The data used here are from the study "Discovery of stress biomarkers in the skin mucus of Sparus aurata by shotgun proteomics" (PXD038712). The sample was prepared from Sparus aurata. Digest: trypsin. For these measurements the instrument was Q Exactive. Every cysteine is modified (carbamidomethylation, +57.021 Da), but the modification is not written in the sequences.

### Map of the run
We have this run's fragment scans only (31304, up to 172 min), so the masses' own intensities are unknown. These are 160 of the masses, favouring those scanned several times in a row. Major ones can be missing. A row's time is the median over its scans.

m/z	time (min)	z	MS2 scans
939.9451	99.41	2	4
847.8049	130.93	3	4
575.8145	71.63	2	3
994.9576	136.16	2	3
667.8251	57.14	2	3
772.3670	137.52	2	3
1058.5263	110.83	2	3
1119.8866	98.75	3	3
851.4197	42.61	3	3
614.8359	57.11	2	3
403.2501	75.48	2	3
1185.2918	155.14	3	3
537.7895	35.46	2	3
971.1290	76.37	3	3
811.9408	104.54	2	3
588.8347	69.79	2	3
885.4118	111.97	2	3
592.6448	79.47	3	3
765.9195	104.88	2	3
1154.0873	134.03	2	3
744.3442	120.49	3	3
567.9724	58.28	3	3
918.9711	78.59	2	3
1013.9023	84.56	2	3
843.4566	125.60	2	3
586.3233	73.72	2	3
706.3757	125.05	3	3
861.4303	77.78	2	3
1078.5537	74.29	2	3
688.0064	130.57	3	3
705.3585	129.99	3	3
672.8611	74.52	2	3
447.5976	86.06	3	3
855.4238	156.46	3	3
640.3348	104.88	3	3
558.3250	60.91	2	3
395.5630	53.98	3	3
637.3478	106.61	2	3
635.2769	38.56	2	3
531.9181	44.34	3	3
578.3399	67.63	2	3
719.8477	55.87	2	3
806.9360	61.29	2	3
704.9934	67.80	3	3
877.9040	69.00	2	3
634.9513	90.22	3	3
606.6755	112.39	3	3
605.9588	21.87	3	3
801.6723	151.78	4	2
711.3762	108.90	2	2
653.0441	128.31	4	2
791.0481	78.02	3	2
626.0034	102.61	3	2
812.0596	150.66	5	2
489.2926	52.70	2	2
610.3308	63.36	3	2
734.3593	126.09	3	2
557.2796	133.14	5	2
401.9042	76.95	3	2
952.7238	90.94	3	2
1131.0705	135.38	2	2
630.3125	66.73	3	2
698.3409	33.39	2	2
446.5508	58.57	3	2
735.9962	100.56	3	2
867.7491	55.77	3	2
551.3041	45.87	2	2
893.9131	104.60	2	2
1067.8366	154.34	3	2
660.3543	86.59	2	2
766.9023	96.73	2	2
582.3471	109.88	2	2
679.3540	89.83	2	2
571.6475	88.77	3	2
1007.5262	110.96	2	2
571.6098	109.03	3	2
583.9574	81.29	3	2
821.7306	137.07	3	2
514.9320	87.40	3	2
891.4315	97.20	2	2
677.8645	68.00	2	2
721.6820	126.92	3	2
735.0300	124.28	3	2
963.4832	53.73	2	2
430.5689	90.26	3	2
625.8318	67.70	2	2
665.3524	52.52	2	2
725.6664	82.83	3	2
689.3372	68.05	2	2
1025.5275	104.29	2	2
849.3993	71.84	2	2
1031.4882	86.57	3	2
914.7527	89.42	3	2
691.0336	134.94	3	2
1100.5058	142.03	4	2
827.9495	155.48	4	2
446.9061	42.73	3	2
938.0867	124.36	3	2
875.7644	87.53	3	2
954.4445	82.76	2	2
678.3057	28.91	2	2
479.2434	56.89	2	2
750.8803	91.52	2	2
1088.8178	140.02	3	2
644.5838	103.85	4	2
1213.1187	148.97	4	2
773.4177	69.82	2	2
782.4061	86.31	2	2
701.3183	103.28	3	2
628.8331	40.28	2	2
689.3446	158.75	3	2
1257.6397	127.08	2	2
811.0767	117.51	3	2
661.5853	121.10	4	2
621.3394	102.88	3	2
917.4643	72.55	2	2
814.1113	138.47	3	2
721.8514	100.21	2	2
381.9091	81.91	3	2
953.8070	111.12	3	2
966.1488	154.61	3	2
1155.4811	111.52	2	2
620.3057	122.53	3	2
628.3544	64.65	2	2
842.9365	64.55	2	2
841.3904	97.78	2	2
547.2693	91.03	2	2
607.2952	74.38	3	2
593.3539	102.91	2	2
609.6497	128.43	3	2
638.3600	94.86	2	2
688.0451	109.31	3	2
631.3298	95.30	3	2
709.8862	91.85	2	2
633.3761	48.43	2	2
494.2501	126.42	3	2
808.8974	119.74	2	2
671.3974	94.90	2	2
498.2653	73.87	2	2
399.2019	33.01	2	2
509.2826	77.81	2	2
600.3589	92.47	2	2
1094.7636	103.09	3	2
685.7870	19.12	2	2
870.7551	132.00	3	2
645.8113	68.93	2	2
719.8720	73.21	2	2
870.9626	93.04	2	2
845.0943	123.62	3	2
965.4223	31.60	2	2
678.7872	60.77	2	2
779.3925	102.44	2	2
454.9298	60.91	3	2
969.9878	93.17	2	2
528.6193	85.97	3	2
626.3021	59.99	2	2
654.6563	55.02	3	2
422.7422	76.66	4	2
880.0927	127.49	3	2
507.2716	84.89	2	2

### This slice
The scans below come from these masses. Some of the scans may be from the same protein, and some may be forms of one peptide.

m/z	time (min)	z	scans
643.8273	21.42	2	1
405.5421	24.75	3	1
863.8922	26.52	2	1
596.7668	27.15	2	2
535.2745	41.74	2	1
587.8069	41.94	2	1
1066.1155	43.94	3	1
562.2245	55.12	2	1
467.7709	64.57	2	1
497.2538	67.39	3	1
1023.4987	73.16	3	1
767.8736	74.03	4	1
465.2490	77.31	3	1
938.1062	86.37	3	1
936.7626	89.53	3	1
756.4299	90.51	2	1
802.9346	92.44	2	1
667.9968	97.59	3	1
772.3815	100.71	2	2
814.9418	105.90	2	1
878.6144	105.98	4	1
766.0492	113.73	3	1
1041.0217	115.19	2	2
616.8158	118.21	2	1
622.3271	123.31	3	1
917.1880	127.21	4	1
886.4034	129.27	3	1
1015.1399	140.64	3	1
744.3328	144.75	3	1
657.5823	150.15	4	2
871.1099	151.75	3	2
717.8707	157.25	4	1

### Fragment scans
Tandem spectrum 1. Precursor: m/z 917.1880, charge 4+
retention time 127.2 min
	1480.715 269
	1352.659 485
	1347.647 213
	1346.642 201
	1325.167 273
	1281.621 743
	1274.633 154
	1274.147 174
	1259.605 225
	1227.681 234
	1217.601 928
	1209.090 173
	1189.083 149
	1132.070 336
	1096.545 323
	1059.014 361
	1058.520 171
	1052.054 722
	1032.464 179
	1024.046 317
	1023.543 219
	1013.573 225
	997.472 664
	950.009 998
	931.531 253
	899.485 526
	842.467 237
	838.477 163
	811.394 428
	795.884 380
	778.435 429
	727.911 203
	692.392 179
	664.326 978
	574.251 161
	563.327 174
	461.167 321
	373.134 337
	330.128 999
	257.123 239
Fragment assignments:
563.33: y5
931.53: y9
1227.68: y12
692.39: y13^2+
727.91: y14^2+
778.44: y15^2+
842.47: y16^2+
899.49: y17^2+
950.01: y18^2+
1023.54: y19^2+
1052.05: y20^2+
1132.07: y21^2+
1189.08: y22^2+
1217.60: y23^2+
1274.15: y24^2+
330.13: b3
461.17: b4
574.25: b5
1209.09: y23-17^2+
1480.72: y28-18^2+
1024.05: y19^2+ isotope
Possible sequences: {"DDVMLNDSQTLGNCGFTNQTARPQAPATVGLAFR": "high, 99%"}
From: Elongin-B (elob, A0A671YFT1)
Probable co-eluting peptide: IIQQAGQVWFPDSAFK, charge 2, m/z 917.98; its peaks: y6 664.33, y7 811.39, b8 838.48, y8 997.47, y9 1096.55, y11 1281.62, y12 1352.66

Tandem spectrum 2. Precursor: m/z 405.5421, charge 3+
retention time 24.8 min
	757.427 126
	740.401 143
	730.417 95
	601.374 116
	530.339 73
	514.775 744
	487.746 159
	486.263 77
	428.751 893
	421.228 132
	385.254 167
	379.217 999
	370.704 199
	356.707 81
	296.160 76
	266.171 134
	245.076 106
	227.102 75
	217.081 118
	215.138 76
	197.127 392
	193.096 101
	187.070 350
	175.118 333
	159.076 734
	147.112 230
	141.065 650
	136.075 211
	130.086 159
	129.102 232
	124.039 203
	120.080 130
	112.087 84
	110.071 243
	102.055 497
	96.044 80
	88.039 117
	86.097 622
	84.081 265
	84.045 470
Fragment assignments:
175.12: y1
266.17: y4^2+
757.43: y6
379.22: y6^2+
428.75: y7^2+
486.26: y8^2+
514.78: y9^2+
187.07: b2
740.40: y6-17
370.70: y6-17^2+
159.08: a2
197.13: VP internal
217.08: ES internal
227.10: PE internal
84.05: Imm-E-18
86.10: Imm-L/I
88.04: Imm-D
102.06: Imm-E
112.09: Imm-R-17
Possible sequences: {"GEGDVPESIRR": "high, 99%"}
From: UDP-glucose 4-epimerase (GALE, A0A671YU19)

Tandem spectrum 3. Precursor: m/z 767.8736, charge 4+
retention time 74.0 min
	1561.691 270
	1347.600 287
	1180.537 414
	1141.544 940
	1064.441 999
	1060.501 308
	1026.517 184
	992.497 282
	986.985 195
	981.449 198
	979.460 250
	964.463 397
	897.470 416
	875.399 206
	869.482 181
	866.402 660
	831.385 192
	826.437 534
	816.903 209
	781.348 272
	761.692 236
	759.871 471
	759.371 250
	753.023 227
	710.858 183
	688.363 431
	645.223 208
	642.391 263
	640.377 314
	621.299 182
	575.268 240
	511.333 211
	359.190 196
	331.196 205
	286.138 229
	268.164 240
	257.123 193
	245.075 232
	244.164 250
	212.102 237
Fragment assignments:
244.16: y2
875.40: y8
1347.60: y12
1561.69: y14
781.35: y14^2+
866.40: y16^2+
964.46: y18^2+
511.33: b4
640.38: b5
826.44: b7
897.47: b8
1026.52: b9
1141.54: b10
869.48: a8
268.16: PVA internal
286.14: AVD internal
Possible sequences: {"RLQIEEGAEDPVAVDVSEQQN(deam)GSEDKPK": "medium, 80%"}
From: EF-hand domain family, member D2 (EFHD2, A0A671TVG7), if the peptide is right

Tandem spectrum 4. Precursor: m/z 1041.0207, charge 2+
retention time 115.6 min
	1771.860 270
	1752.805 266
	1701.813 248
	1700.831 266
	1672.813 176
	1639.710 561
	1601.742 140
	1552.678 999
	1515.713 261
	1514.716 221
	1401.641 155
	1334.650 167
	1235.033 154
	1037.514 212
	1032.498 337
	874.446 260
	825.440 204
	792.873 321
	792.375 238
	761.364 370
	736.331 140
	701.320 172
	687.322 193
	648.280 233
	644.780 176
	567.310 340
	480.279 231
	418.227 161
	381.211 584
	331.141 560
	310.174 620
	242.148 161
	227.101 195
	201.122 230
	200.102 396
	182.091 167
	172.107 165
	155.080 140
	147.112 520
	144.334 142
Fragment assignments:
147.11: y1
310.17: y2
381.21: y3
480.28: y4
567.31: y5
825.44: y14^2+
644.78: b11^2+
1401.64: b12
701.32: b12^2+
1514.72: b13
1601.74: b14
1700.83: b15
1771.86: b16
874.45: y15-17^2+
792.38: b14-18^2+
792.87: b14-17^2+
1672.81: a15
1032.50: precursor-17^2+
201.12: LS internal
1515.71: b13 isotope
Possible sequences: {"MGQDLTNEERNLLSVAYK": "fairly high, 90%"}
From: 14-3-3 domain-containing protein (ywhaq, A0A671YNB7)

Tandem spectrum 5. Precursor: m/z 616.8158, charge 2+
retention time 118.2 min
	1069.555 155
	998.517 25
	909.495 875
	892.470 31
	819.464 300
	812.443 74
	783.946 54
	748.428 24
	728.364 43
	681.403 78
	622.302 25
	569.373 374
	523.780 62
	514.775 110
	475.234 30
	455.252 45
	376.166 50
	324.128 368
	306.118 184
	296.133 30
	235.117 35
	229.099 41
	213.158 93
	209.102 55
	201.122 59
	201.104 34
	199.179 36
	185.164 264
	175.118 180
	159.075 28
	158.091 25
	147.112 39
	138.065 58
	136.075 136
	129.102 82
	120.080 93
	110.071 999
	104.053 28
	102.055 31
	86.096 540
Fragment assignments:
175.12: y1
681.40: y5
812.44: y6
909.50: y7
455.25: y7^2+
523.78: y8^2+
324.13: b3
158.09: y1-17
892.47: y7-17
306.12: b3-18
159.08: a2
296.13: a3
201.10: PM-28 internal
209.10: AH internal
229.10: PM internal
235.12: HP internal
376.17: PMF internal
475.23: PMFV internal
622.30: PMFVF internal
86.10: Imm-L/I
104.05: Imm-M
110.07: Imm-H
120.08: Imm-F
Possible sequences: {"DAHPMFVFLR": "high, 99%"}
From: Glutathione peroxidase 1-like (GPX1, A0ACD6B6X8)

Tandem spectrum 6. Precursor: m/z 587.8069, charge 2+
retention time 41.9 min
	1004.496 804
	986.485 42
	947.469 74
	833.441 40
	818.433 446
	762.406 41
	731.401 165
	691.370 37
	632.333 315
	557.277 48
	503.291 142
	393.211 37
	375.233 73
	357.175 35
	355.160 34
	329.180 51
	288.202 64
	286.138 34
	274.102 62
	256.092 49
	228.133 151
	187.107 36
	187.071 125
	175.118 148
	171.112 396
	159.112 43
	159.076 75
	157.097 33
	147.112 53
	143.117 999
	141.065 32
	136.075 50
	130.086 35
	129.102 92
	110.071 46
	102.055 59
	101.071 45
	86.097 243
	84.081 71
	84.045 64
Fragment assignments:
175.12: y1
288.20: y2
375.23: y3
503.29: y4
632.33: y5
731.40: y6
818.43: y7
947.47: y8
1004.50: y9
171.11: b2
228.13: b3
357.18: b4
986.49: y9-18
143.12: a2
329.18: a4
129.10: VG-28 internal
157.10: VG internal
159.08: GE-28 internal
159.11: SV-28 internal
187.07: GE internal
187.11: SV internal
256.09: GES-18 internal
274.10: GES internal
286.14: VGE internal
84.05: Imm-E-18
86.10: Imm-L/I
101.07: Imm-Q
102.06: Imm-E
Possible sequences: {"AVGESVEQSLR": "high, 99%"}
From: UDP-glucose 4-epimerase (GALE, A0A671YU19)

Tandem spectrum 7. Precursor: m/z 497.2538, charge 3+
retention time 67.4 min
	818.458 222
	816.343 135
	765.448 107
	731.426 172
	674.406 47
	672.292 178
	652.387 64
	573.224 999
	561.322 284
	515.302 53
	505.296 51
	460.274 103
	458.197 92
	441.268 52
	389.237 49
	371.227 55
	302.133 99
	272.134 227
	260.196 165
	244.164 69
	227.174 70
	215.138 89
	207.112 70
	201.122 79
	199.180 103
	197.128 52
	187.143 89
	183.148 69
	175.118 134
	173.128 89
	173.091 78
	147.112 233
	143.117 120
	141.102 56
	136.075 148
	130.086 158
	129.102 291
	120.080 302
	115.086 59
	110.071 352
Fragment assignments:
147.11: y1
260.20: y2
389.24: y3
460.27: y4
561.32: y5
674.41: y6
731.43: y7
818.46: y8
272.13: b2
458.20: b4
573.22: b5
672.29: b6
816.34: b8
129.10: y1-18
130.09: y1-17
371.23: y3-18
173.09: TA internal
187.14: LT-28 internal
197.13: LT-18 internal
215.14: LT internal
302.13: DVS internal
Possible sequences: {"RN(deam)GEDVSGLTAELK": "high, 99%"}
From: Glutathione S-transferase omega (GSTO1, A0A671WJM6)

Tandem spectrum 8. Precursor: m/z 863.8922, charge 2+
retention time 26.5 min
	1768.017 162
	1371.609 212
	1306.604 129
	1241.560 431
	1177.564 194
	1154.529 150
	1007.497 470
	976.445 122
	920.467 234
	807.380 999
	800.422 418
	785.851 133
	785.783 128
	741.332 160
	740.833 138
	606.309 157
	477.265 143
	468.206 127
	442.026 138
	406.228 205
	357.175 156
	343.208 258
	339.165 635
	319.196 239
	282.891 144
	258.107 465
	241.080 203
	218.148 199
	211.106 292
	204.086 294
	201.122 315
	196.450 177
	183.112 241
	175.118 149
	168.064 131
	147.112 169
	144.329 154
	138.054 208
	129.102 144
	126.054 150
Fragment assignments:
147.11: y1
218.15: y2
319.20: y3
406.23: y4
477.27: y5
606.31: y6
807.38: y8
920.47: y9
1007.50: y10
1154.53: y11
1241.56: y12
357.18: b3
129.10: y1-18
1177.56: y12-64
1306.60: y13-64
740.83: y14-18^2+
211.11: b2-18
339.17: b3-18
468.21: b4-18
201.12: a2
258.11: QE internal
741.33: y14-18^2+ isotope
Possible sequences: {"EVQESM(ox)SISNEASTAK": "high, 99%"}
From: F-actin-capping protein subunit alpha (CAPZA2, A0A671V8Q1)

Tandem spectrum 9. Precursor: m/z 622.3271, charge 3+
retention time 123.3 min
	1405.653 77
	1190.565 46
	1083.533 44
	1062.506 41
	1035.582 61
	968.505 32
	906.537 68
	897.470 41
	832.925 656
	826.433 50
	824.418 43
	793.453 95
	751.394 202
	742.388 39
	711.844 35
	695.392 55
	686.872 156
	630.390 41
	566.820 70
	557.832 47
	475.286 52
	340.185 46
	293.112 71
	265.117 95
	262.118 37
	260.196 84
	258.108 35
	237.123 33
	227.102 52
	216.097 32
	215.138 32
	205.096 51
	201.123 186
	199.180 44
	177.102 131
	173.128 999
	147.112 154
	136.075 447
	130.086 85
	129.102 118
Fragment assignments:
147.11: y1
260.20: y2
475.29: y4
557.83: y9^2+
686.87: y11^2+
751.39: y12^2+
832.93: y13^2+
201.12: b2
129.10: y1-18
130.09: y1-17
742.39: y12-18^2+
824.42: y13-17^2+
173.13: a2
216.10: QS internal
265.12: YE-28 internal
293.11: YE internal
136.08: Imm-Y
Possible sequences: {"SIYEEELRELQSQIK": "high, 99%"}
From: Cytoskeletal type II keratin 8 (A0A1S6JYS2)

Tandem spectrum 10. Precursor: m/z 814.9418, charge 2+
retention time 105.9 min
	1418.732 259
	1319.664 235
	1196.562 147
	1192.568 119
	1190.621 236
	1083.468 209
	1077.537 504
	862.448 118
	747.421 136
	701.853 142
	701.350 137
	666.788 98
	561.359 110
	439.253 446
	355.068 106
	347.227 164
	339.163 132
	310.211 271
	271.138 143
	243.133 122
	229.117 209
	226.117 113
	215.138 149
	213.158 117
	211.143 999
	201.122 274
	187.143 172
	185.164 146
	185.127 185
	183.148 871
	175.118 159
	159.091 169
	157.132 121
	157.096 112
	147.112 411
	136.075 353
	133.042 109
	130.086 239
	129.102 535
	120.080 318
Fragment assignments:
147.11: y1
347.23: y3
561.36: y5
747.42: y7
862.45: y8
1077.54: y10
1190.62: y11
1319.66: y12
1418.73: y13
211.14: b2
310.21: b3
439.25: b4
129.10: y1-18
130.09: y1-17
701.35: y13-17^2+
183.15: a2
185.16: LV-28 internal
187.14: TL-28 internal
201.12: IS internal
213.16: LV internal
215.14: TL internal
229.12: VE internal
243.13: EI internal
701.85: y13-17^2+ isotope
Possible sequences: {"PLVEISQDGETLSIK": "fairly high, 90%"}
From: Cellular retinoic acid-binding protein 1 (CRABP2, A0A671WJ75)

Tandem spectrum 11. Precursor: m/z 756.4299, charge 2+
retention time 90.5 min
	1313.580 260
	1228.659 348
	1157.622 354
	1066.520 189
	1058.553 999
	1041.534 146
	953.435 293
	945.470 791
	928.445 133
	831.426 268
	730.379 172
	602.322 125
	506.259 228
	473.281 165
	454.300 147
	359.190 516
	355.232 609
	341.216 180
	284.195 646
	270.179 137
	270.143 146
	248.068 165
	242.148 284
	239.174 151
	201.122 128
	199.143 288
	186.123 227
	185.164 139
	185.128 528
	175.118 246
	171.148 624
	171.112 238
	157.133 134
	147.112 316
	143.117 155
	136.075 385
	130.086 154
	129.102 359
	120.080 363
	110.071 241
Fragment assignments:
175.12: y1
473.28: y5
602.32: y6
730.38: y7
831.43: y8
945.47: y9
1058.55: y10
1157.62: y11
1228.66: y12
185.13: b2
284.20: b3
355.23: b4
454.30: b5
928.45: y9-17
1041.53: y10-17
157.13: a2
143.12: AV-28 internal
171.11: AV internal
242.15: AVA internal
270.18: VAV internal
341.22: AVAV internal
Possible sequences: {"LAVAVLNTQEIGGAR": "high, 99%"}
From: Alpha-galactosidase (GLA, A0A671X670)
Probable co-eluting peptide: VVSCLSSCIFPDK, charge 2, m/z 756.37; its peaks: y1 147.11, b2 199.14, y3 359.19, y4 506.26, y8 953.44, y9 1066.52, y11 1313.58

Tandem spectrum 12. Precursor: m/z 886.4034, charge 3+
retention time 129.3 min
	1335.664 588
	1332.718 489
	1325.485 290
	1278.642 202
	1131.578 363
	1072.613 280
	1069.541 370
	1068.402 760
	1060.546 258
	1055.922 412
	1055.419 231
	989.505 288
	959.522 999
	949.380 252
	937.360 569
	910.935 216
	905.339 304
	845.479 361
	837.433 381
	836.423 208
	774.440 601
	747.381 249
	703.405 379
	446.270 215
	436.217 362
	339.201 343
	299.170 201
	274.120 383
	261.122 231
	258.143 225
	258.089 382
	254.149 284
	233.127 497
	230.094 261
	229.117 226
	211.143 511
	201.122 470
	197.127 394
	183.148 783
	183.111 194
Fragment assignments:
446.27: y4
703.41: y7
774.44: y8
845.48: y9
959.52: y10
1072.61: y11
1332.72: y13
905.34: b8
1068.40: b9
1325.49: b11
258.14: SAV internal
299.17: LNA internal
Possible sequences: {"GFMSHSEEYPCPYLNAASAVGITR": "fairly high, 90%"}
From: O-phosphoseryl-tRNA(Sec) selenium transferase (SEPSECS, A0A671YWV1)

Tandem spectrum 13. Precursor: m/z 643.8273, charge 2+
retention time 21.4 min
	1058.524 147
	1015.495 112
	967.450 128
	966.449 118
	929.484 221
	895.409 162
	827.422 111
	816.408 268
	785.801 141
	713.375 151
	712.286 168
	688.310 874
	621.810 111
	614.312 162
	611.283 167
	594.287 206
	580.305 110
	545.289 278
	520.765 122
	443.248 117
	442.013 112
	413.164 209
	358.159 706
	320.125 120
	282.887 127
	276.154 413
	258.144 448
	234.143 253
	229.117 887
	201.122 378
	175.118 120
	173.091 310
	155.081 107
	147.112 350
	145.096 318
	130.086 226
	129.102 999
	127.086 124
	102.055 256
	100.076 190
Fragment assignments:
147.11: y1
276.15: y2
688.31: y6
816.41: y7
929.48: y8
1058.52: y9
594.29: y10^2+
229.12: b2
358.16: b3
129.10: y1-18
130.09: y1-17
258.14: y2-18
520.77: y9-18^2+
201.12: a2
413.16: PEAD internal
102.06: Imm-E
Possible sequences: {"VEEIKPEADEK": "high, 99%"}
From: G3BP stress granule assembly factor 2b (G3BP2, A0A671WR87)

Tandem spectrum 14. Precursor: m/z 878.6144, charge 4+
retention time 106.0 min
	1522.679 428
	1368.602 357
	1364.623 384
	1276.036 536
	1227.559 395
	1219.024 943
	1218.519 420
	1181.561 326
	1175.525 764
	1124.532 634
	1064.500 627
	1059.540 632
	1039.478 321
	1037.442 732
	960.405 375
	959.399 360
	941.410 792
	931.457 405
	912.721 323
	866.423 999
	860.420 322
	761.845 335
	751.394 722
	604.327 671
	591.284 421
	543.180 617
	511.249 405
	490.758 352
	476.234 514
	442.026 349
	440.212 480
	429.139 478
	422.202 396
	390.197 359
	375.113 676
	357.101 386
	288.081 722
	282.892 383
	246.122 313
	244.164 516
Fragment assignments:
476.23: y4
604.33: y5
751.39: y6
866.42: y7
1181.56: y10
591.28: y10^2+
1522.68: y13
761.85: y13^2+
941.41: y16^2+
1218.52: y22^2+
1276.04: y23^2+
912.72: y25^3+
288.08: b3
375.11: b4
357.10: b4-18
543.18: b5-18
1219.02: y22^2+ isotope
Possible sequences: {"DGDSWGSAANDGSGDTHPDFPEDSDIDFKDVDK": "fairly high, 90%"}
From: Peptidyl-prolyl cis-trans isomerase D (PPID, A0A671VRQ6)

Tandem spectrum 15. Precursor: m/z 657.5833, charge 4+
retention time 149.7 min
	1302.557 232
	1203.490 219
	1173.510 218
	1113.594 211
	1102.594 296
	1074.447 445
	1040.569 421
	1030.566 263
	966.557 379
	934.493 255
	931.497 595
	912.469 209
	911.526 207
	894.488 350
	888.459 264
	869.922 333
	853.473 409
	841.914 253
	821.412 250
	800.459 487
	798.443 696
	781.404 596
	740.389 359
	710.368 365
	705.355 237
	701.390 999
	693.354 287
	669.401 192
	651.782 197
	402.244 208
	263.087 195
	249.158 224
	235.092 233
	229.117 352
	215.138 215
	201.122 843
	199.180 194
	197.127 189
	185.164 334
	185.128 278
Fragment assignments:
740.39: y6
853.47: y7
966.56: y8
1113.59: y9
229.12: b2
912.47: b8
1302.56: b11
651.78: b11^2+
201.12: a2
Possible sequences: {"VEGELRDICDDVLM(ox)LLDDHLIK": "fairly high, 90%"}
From: 14-3-3 domain-containing protein (ywhaq, A0A671YNB7)

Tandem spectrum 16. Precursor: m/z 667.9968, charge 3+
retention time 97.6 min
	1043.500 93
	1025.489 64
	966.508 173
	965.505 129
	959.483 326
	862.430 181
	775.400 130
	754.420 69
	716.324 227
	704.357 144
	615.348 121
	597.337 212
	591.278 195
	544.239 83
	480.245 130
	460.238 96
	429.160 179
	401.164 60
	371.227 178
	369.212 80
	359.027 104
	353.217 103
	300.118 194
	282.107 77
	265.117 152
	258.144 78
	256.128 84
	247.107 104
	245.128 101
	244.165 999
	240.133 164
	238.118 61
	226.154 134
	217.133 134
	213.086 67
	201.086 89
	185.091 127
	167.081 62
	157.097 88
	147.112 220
Fragment assignments:
147.11: y1
244.17: y2
460.24: y4
591.28: y5
704.36: y6
775.40: y7
862.43: y8
959.48: y9
480.25: y9^2+
258.14: b2
371.23: b3
615.35: b5
1043.50: b9
226.15: y2-18
240.13: b2-18
353.22: b3-18
597.34: b5-18
1025.49: b9-18
157.10: PS-28 internal
167.08: PS-18 internal
185.09: PS internal
213.09: DP internal
217.13: PF-28 internal
238.12: PSA-18 internal
245.13: PF internal
256.13: PSA internal
282.11: PSD-18 internal
300.12: PSD internal
369.21: PSAL internal
429.16: PSDE internal
544.24: PFPSD internal
Possible sequences: {"EKLPFPSDEPSALMTDPK": "high, 99%"}
From: Glutathione peroxidase 1-like (GPX1, A0ACD6B6X8)

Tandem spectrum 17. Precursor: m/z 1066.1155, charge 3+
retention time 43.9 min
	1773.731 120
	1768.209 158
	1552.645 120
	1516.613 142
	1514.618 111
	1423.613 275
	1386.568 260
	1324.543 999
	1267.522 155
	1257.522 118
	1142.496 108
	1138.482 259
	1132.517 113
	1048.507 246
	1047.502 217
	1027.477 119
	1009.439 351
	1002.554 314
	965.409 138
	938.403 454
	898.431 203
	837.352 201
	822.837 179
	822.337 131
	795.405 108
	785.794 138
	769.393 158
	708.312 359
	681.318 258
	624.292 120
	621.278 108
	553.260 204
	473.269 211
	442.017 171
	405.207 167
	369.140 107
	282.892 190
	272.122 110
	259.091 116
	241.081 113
Fragment assignments: none made
Possible sequences: not identified

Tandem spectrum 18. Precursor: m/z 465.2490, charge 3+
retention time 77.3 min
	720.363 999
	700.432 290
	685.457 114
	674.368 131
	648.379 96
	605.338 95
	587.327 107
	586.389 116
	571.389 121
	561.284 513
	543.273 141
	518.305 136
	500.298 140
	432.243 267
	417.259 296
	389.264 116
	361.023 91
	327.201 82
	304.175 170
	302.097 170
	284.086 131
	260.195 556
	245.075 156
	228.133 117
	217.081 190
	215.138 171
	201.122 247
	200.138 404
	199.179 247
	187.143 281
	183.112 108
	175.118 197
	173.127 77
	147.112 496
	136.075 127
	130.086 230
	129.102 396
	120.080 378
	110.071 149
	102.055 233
Fragment assignments:
147.11: y1
260.20: y2
432.24: y4
561.28: y5
674.37: y6
304.18: b2
417.26: b3
518.31: b4
605.34: b5
720.36: b6
129.10: y1-18
130.09: y1-17
543.27: y5-18
500.30: b4-18
587.33: b5-18
389.26: a3
187.14: LT-28 internal
215.14: LT internal
284.09: EGD-18 internal
302.10: EGD internal
102.06: Imm-E
120.08: Imm-F
Possible sequences: {"RFLTSDIEGDIK": "high, 99%"}
From: Glutathione peroxidase 1-like (GPX1, A0ACD6B6X8)

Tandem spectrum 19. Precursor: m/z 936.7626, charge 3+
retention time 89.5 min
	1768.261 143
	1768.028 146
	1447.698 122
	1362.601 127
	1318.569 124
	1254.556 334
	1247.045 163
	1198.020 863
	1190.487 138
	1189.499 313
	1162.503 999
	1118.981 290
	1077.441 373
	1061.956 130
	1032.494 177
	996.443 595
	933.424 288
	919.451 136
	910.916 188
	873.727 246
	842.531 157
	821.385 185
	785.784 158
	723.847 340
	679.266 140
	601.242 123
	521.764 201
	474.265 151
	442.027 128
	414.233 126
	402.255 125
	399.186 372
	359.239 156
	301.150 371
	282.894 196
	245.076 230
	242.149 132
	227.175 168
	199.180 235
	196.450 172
Fragment assignments:
402.26: y3
521.76: y9^2+
723.85: y12^2+
910.92: y15^2+
996.44: y17^2+
1061.96: y18^2+
1118.98: y19^2+
1162.50: y20^2+
1198.02: y21^2+
1254.56: y22^2+
1318.57: y23^2+
301.15: b3
414.23: b4
1189.50: y21-17^2+
242.15: QL internal
Possible sequences: {"TAQLASNMGNCVDQFEAPEEVDRAR": "fairly high, 90%"}
From: Si:dkey-29p10.4 (si:dkey-29p10.4, A0A671X430)

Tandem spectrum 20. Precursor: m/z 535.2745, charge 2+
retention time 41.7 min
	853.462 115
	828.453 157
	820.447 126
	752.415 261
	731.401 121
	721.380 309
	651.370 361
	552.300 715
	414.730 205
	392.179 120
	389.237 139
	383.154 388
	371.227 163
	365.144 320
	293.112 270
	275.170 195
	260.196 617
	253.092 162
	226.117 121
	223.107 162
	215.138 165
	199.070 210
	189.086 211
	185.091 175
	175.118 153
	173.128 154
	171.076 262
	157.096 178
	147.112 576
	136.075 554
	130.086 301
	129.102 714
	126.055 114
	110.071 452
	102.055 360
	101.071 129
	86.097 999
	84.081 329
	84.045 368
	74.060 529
Fragment assignments:
147.11: y1
260.20: y2
389.24: y3
552.30: y4
651.37: y5
752.42: y6
853.46: y7
129.10: y1-18
130.09: y1-17
371.23: y3-18
199.07: b2-18
102.06: a1
189.09: a2
293.11: YE internal
392.18: VYE internal
74.06: Imm-T
84.05: Imm-E-18
84.08: Imm-K-17
86.10: Imm-L/I
136.08: Imm-Y
Possible sequences: {"ESTTVYELK": "high, 99%"}
From: Elongin-B (elob, A0A671YFT1)

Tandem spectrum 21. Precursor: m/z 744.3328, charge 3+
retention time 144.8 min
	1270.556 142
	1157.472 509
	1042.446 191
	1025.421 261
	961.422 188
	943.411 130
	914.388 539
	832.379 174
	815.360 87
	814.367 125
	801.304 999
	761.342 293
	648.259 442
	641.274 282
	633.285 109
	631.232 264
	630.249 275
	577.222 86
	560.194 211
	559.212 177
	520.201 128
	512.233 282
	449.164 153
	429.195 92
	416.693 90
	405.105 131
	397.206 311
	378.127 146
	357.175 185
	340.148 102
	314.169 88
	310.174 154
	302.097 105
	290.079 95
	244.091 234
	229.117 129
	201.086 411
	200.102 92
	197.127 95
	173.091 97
Fragment assignments:
310.17: y2
397.21: y3
512.23: y4
641.27: y5
801.30: y6
914.39: y7
1042.45: y8
1157.47: y9
1270.56: y10
200.10: b2
577.22: b5
648.26: b6
761.34: b7
832.38: b8
961.42: b9
1025.42: y8-17
559.21: b5-18
560.19: b5-17
630.25: b6-18
631.23: b6-17
814.37: b8-18
815.36: b8-17
943.41: b9-18
173.09: AE-28 internal
201.09: AE internal
229.12: LD internal
244.09: DQ internal
290.08: CE internal
302.10: DDA internal
314.17: IAE internal
357.18: LDQ internal
378.13: FDD internal
405.11: CED internal
429.20: AELD internal
449.16: AFDD internal
Possible sequences: {"QAFDDAIAELDQLCEDSYK": "high, 99%"}
From: 14-3-3 domain-containing protein (ywhaq, A0A671YNB7)

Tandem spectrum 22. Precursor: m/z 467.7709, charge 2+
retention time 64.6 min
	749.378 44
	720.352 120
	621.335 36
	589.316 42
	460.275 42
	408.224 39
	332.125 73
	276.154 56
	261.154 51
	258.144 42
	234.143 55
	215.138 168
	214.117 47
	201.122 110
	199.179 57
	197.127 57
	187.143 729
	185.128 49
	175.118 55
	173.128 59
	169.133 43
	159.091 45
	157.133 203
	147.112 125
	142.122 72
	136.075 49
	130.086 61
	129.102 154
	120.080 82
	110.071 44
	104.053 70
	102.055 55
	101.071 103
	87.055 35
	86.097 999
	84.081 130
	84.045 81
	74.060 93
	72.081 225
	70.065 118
Fragment assignments:
147.11: y1
261.15: y2
408.22: y3
621.34: y5
215.14: b2
129.10: y1-18
130.09: y1-17
197.13: b2-18
187.14: a2
173.13: TV-28 internal
201.12: TV internal
214.12: VN internal
72.08: Imm-V
74.06: Imm-T
84.08: Imm-K-17
86.10: Imm-L/I
87.06: Imm-N
120.08: Imm-F
Possible sequences: {"LTVNVFNK": "high, 99%"}
From: Neural cell adhesion molecule L1-like protein (LOC115585484, A0A671VY04)

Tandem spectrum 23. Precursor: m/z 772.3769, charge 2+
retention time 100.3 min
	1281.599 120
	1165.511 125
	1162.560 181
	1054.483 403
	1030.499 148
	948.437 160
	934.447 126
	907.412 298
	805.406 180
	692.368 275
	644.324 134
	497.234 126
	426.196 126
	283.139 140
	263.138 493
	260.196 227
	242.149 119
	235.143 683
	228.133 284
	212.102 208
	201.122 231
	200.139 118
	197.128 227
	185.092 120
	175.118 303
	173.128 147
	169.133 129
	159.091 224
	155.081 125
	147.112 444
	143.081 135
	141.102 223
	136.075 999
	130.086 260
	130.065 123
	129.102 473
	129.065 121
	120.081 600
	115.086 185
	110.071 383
Fragment assignments:
147.11: y1
260.20: y2
907.41: y8
1054.48: y9
1281.60: y11
263.14: b2
129.10: y1-18
130.09: y1-17
1165.51: y10-17
235.14: a2
200.14: VQ-28 internal
228.13: VQ internal
242.15: QL internal
120.08: Imm-F
136.08: Imm-Y
Possible sequences: {"YVVQFSMEGDQLK": "fairly high, 90%"}
From: Poly [ADP-ribose] polymerase (parp4, A0A671Z2W0)

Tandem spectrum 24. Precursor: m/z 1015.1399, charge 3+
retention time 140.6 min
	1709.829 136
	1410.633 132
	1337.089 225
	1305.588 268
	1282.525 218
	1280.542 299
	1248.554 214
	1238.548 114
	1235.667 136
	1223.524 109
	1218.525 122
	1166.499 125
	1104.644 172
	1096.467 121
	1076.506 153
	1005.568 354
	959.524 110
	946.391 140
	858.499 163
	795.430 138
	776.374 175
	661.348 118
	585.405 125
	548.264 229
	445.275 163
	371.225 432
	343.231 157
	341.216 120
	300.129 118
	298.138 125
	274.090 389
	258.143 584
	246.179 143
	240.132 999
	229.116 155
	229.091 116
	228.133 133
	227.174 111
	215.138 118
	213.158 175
Fragment assignments:
246.18: y2
445.28: y4
1096.47: y9
1282.53: y11
1410.63: y12
1166.50: y20^2+
1223.52: y21^2+
1280.54: y22^2+
1337.09: y23^2+
258.14: b3
371.23: b4
1218.53: y11-64
1248.55: y22-64^2+
240.13: b3-18
343.23: a4
213.16: VL internal
227.17: LI internal
228.13: IN internal
229.09: NN internal
300.13: NNA internal
341.22: LIN internal
Possible sequences: {"GTVLINNAQELMDFSKGEEDM(ox)MEAQVK": "low, 50%", "GTVLINNAQELMDFSKGEEDMM(ox)EAQVK": "low, 40%"}
The site of the modification is ambiguous.
From: T-complex protein 1 subunit theta (CCT8, A0A671WRU4)

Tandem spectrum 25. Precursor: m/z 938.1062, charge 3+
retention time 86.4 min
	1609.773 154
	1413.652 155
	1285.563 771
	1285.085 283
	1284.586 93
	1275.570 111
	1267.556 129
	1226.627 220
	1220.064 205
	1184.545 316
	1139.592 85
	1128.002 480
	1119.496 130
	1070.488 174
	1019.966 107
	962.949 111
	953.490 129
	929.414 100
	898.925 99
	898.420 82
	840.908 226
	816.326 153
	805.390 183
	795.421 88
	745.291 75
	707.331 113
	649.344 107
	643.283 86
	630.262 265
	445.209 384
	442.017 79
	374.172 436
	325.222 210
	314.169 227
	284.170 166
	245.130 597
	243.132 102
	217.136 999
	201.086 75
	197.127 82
Fragment assignments:
284.17: y2
630.26: y5
745.29: y6
816.33: y7
929.41: y8
1285.56: y11
643.28: y11^2+
1413.65: y12
707.33: y12^2+
1609.77: y14
805.39: y14^2+
840.91: y15^2+
898.42: y16^2+
962.95: y17^2+
1019.97: y18^2+
1070.49: y19^2+
1128.00: y20^2+
1184.55: y21^2+
1220.06: y22^2+
1284.59: y23^2+
245.13: b2
374.17: b3
445.21: b4
1267.56: y11-18
1119.50: y20-17^2+
1275.57: y23-18^2+
217.14: a2
197.13: PV internal
201.09: EA internal
243.13: LE internal
314.17: LEA internal
325.22: PVK internal
898.93: y16^2+ isotope
Possible sequences: {"MLEAIDTNEDAPVKPCVIADCGEHK": "high, 99%"}
From: Peptidyl-prolyl cis-trans isomerase D (PPID, A0A671VRQ6)

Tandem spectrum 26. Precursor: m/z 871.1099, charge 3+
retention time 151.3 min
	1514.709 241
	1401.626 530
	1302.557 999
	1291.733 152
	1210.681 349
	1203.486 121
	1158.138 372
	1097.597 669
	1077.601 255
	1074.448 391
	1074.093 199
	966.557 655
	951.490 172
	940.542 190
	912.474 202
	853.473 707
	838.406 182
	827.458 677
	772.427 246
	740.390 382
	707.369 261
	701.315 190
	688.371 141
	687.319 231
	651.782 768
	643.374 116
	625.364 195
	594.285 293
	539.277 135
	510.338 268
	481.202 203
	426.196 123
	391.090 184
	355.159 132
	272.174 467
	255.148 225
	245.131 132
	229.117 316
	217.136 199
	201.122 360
Compared with scan 15, the neutral mass is about 16.00 Da lighter. The peaks in common include that scan's b2, b8, b11, b11^2+, y6, y7 and y8. Moved by the same mass: scan 15's y9 to 1097.60.
Fragment assignments:
510.34: y4
625.36: y5
740.39: y6
853.47: y7
966.56: y8
1097.60: y9
1210.68: y10
229.12: b2
912.47: b8
1302.56: b11
651.78: b11^2+
1401.63: b12
701.32: b12^2+
1514.71: b13
1291.73: y11-18
201.12: a2
217.14: LM-28 internal
245.13: LM internal
391.09: CDD internal
481.20: LDDH internal
Possible sequences: {"VEGELRDICDDVLMLLDDHLIK": "fairly high, 90%"}
From: 14-3-3 domain-containing protein (ywhaq, A0A671YNB7)

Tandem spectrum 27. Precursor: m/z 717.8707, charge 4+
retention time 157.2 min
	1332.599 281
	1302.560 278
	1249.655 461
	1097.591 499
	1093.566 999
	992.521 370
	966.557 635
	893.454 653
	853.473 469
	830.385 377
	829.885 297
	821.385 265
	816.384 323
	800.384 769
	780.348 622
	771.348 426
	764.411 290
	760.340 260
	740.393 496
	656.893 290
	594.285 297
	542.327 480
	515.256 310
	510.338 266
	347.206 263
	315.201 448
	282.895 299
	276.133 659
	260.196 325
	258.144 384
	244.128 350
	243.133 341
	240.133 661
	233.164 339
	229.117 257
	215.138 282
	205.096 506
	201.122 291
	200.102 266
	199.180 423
Against scan 26, this peptide measures about 257.15 Da heavier. Shared peaks include scan 26's y4, y6, y7, y8 and y9. Moved by the same mass, divided by the ion's charge: that scan's b11^2+ to 780.35 (b13^2+ here), b12^2+ to 829.89 (b14^2+ here).
Fragment assignments:
260.20: y2
510.34: y4
740.39: y6
853.47: y7
966.56: y8
1097.59: y9
258.14: b2
780.35: b13^2+
829.89: b14^2+
240.13: b2-18
771.35: b13-18^2+
830.39: b14^2+ isotope
Possible sequences: {"EKVEGELRDICDDVLMLLDDHLIK": "fairly high, 90%"}
From: 14-3-3 domain-containing protein (ywhaq, A0A671YNB7)

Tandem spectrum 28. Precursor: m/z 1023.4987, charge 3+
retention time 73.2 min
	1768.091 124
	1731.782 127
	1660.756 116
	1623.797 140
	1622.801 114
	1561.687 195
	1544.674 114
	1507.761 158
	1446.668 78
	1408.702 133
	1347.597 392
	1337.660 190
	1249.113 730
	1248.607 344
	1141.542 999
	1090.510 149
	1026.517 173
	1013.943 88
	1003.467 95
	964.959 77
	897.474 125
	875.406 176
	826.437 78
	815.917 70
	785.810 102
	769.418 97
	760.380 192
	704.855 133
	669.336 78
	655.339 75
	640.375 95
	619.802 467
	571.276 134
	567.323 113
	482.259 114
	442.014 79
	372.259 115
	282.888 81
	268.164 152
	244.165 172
Fragment assignments:
244.17: y2
372.26: y3
760.38: y7
875.41: y8
1003.47: y9
1347.60: y12
1446.67: y13
1561.69: y14
1660.76: y15
1731.78: y16
640.38: b5
769.42: b6
826.44: b7
897.47: b8
1026.52: b9
1141.54: b10
571.28: b10^2+
619.80: b11^2+
1337.66: b12
669.34: b12^2+
1408.70: b13
704.86: b13^2+
1507.76: b14
1622.80: b15
1544.67: y14-17
268.16: PVA internal
482.26: PVAVD internal
1623.80: b15 isotope
Possible sequences: {"RLQIEEGAEDPVAVDVSEQQN(deam)GSEDKPK": "high, 98%"}
From: EF-hand domain family, member D2 (EFHD2, A0A671TVG7)

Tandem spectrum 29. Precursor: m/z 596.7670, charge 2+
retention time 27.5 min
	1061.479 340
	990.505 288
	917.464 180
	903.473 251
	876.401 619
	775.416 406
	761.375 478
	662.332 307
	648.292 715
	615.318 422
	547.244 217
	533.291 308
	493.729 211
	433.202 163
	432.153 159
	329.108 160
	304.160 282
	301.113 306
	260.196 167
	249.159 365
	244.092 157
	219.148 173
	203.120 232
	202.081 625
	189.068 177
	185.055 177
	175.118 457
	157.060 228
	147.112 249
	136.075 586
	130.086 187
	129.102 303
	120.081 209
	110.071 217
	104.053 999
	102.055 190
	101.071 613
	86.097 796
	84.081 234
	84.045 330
Fragment assignments:
175.12: y1
304.16: y2
433.20: y3
547.24: y4
648.29: y5
761.38: y6
876.40: y7
1061.48: y9
189.07: b2
432.15: b4
493.73: y8-18^2+
244.09: QD internal
301.11: GQD internal
84.05: Imm-E-18
86.10: Imm-L/I
101.07: Imm-Q
102.06: Imm-E
104.05: Imm-M
Possible sequences: {"MGQDLTNEER": "high, 99%"}
From: 14-3-3 domain-containing protein (ywhaq, A0A671YNB7)
Probable co-eluting peptide: SNSGALEGSEIK, charge 2, m/z 596.30; its peaks: y1 147.11, b2 202.08, y2 260.20, y5 533.29, y6 662.33, y7 775.42, y9 903.47, y10 990.51

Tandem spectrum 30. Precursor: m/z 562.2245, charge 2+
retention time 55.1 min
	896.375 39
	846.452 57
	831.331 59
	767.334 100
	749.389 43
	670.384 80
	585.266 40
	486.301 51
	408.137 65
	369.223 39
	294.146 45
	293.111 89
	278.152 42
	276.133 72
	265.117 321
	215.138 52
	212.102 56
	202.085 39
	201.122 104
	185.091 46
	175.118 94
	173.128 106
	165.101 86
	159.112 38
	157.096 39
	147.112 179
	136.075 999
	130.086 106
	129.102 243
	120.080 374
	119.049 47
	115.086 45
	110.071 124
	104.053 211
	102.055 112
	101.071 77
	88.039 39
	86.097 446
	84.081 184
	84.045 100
Fragment assignments:
147.11: y1
294.15: y2
585.27: y5
831.33: y7
293.11: b2
408.14: b3
129.10: y1-18
130.09: y1-17
767.33: y7-64
896.38: y8-64
265.12: a2
84.05: Imm-E-18
84.08: Imm-K-17
88.04: Imm-D
102.06: Imm-E
104.05: Imm-M
136.08: Imm-Y
Possible sequences: {"YEDMAGYM(ox)K": "fairly high, 90%", "YEDM(ox)AGYMK": "very low, 5%"}
The site of the modification is ambiguous.
From: 14-3-3 domain-containing protein (ywhaq, A0A671YNB7)

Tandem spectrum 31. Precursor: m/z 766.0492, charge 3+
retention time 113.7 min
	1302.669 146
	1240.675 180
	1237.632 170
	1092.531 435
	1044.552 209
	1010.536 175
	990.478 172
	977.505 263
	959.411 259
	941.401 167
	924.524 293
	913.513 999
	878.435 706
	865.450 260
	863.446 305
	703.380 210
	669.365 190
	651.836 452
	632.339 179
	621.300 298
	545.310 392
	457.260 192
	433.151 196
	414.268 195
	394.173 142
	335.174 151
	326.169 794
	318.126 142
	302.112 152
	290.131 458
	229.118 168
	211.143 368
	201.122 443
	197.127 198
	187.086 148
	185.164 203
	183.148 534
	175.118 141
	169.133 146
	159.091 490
Fragment assignments:
335.17: y3
545.31: y5
632.34: y6
703.38: y7
913.51: y9
457.26: y9^2+
1044.55: y10
1240.68: y12
669.37: y13^2+
959.41: b14
941.40: b14-18
Possible sequences: {"SSAGGAGAAGASGGPPVMPLASPLMGK": "fairly high, 90%"}
From: Pre-mRNA-processing factor 6 (PRPF6, A0A671WGW6)
Probable co-eluting peptide: DLPLDVGTVGGLSCK, charge 2, m/z 765.90; its peaks: b2 229.12, b3 326.17, y3 394.17, y6 621.30, y9 878.44, y10 977.51, y11 1092.53, y13 1302.67

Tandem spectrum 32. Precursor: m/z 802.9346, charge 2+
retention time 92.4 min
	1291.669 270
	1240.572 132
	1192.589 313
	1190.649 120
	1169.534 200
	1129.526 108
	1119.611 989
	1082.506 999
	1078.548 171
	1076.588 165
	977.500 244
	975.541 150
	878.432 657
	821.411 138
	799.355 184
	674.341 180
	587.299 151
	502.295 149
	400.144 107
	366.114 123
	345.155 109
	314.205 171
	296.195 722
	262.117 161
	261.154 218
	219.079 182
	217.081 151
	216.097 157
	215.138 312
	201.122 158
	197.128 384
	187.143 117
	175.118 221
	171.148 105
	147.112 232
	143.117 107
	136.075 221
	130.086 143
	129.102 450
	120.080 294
Fragment assignments:
147.11: y1
261.15: y2
502.30: y4
674.34: y6
821.41: y7
878.43: y8
977.50: y9
1078.55: y10
1192.59: y11
1291.67: y12
215.14: b2
314.21: b3
129.10: y1-18
130.09: y1-17
197.13: b2-18
296.20: b3-18
187.14: a2
201.12: TV internal
216.10: NT internal
262.12: GFG internal
120.08: Imm-F
Possible sequences: {"LTVVNTVGFGDQINK": "high, 99%"}
From: NFKB repressing factor (NKRF, A0A671X553)
Probable co-eluting peptide: MSM(ox)ASPSVGSMFMAR, charge 2, m/z 803.35; its peaks: y1 175.12, b2 219.08, b3 366.11, y7 799.36, y10 1082.51, y11 1169.53, y12 1240.57

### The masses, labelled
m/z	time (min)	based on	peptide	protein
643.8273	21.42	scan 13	VEEIKPEADEK	G3BP2
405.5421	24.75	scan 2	GEGDVPESIRR	GALE
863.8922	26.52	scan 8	EVQESM(ox)SISNEASTAK	CAPZA2
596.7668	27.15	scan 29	MGQDLTNEER	ywhaq
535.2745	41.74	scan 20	ESTTVYELK	elob
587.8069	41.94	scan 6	AVGESVEQSLR	GALE
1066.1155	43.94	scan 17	unassigned	-
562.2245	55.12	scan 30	YEDMAGYM(ox)K (site uncertain)	ywhaq
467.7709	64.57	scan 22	LTVNVFNK	Neural cell adhesion molecule L1-like protein (A0A671VY04)
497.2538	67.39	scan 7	RN(deam)GEDVSGLTAELK	GSTO1
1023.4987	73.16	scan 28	RLQIEEGAEDPVAVDVSEQQN(deam)GSEDKPK	EFHD2
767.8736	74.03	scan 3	RLQIEEGAEDPVAVDVSEQQN(deam)GSEDKPK (uncertain)	EFHD2, if the peptide is right
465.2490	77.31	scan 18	RFLTSDIEGDIK	GPX1
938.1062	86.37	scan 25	MLEAIDTNEDAPVKPCVIADCGEHK	PPID
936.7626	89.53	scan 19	TAQLASNMGNCVDQFEAPEEVDRAR	si:dkey-29p10.4
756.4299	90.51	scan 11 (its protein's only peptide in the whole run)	LAVAVLNTQEIGGAR	GLA (rests on one peptide)
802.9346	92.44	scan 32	LTVVNTVGFGDQINK	NKRF
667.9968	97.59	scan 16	EKLPFPSDEPSALMTDPK	GPX1
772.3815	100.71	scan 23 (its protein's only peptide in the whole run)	YVVQFSMEGDQLK	parp4 (rests on one peptide)
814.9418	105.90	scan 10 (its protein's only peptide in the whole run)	PLVEISQDGETLSIK	CRABP2 (rests on one peptide)
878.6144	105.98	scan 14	DGDSWGSAANDGSGDTHPDFPEDSDIDFKDVDK	PPID
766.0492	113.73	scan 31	SSAGGAGAAGASGGPPVMPLASPLMGK	PRPF6
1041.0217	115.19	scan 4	MGQDLTNEERNLLSVAYK	ywhaq
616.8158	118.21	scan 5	DAHPMFVFLR	GPX1
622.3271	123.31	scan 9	SIYEEELRELQSQIK	Cytoskeletal type II keratin 8 (A0A1S6JYS2)
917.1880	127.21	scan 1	DDVMLNDSQTLGNCGFTNQTARPQAPATVGLAFR	elob
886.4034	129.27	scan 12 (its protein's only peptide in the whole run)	GFMSHSEEYPCPYLNAASAVGITR	SEPSECS (rests on one peptide)
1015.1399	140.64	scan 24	GTVLINNAQELMDFSKGEEDM(ox)MEAQVK (site uncertain)	CCT8
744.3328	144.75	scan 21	QAFDDAIAELDQLCEDSYK	ywhaq
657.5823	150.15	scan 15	VEGELRDICDDVLM(ox)LLDDHLIK	ywhaq
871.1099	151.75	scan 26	VEGELRDICDDVLMLLDDHLIK	ywhaq
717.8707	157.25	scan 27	EKVEGELRDICDDVLMLLDDHLIK	ywhaq

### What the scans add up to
- Scans 1 and 20: 2 peptides of Elongin-B (elob, A0A671YFT1). These scans cover residues 15-23 and 42-75 of its 114 residues.
- Scans 2 and 6: 2 peptides of UDP-glucose 4-epimerase (GALE, A0A671YU19). These scans cover residues 41-51 and 93-103 of its 363 residues.
- Scans 4, 15, 21, 26, 27, 29 and 30: 6 peptides of 14-3-3 domain-containing protein (ywhaq, A0A671YNB7). These scans cover residues 20-28, 33-50, 97-120 and 212-230 of its 267 residues.
- Scans 5, 16 and 18: 3 peptides of Glutathione peroxidase 1-like (GPX1, A0ACD6B6X8). These scans cover residues 108-135 and 169-180 of its 187 residues.
- Scans 14 and 25: 2 peptides of Peptidyl-prolyl cis-trans isomerase D (PPID, A0A671VRQ6). These scans cover residues 161-218 of its 370 residues.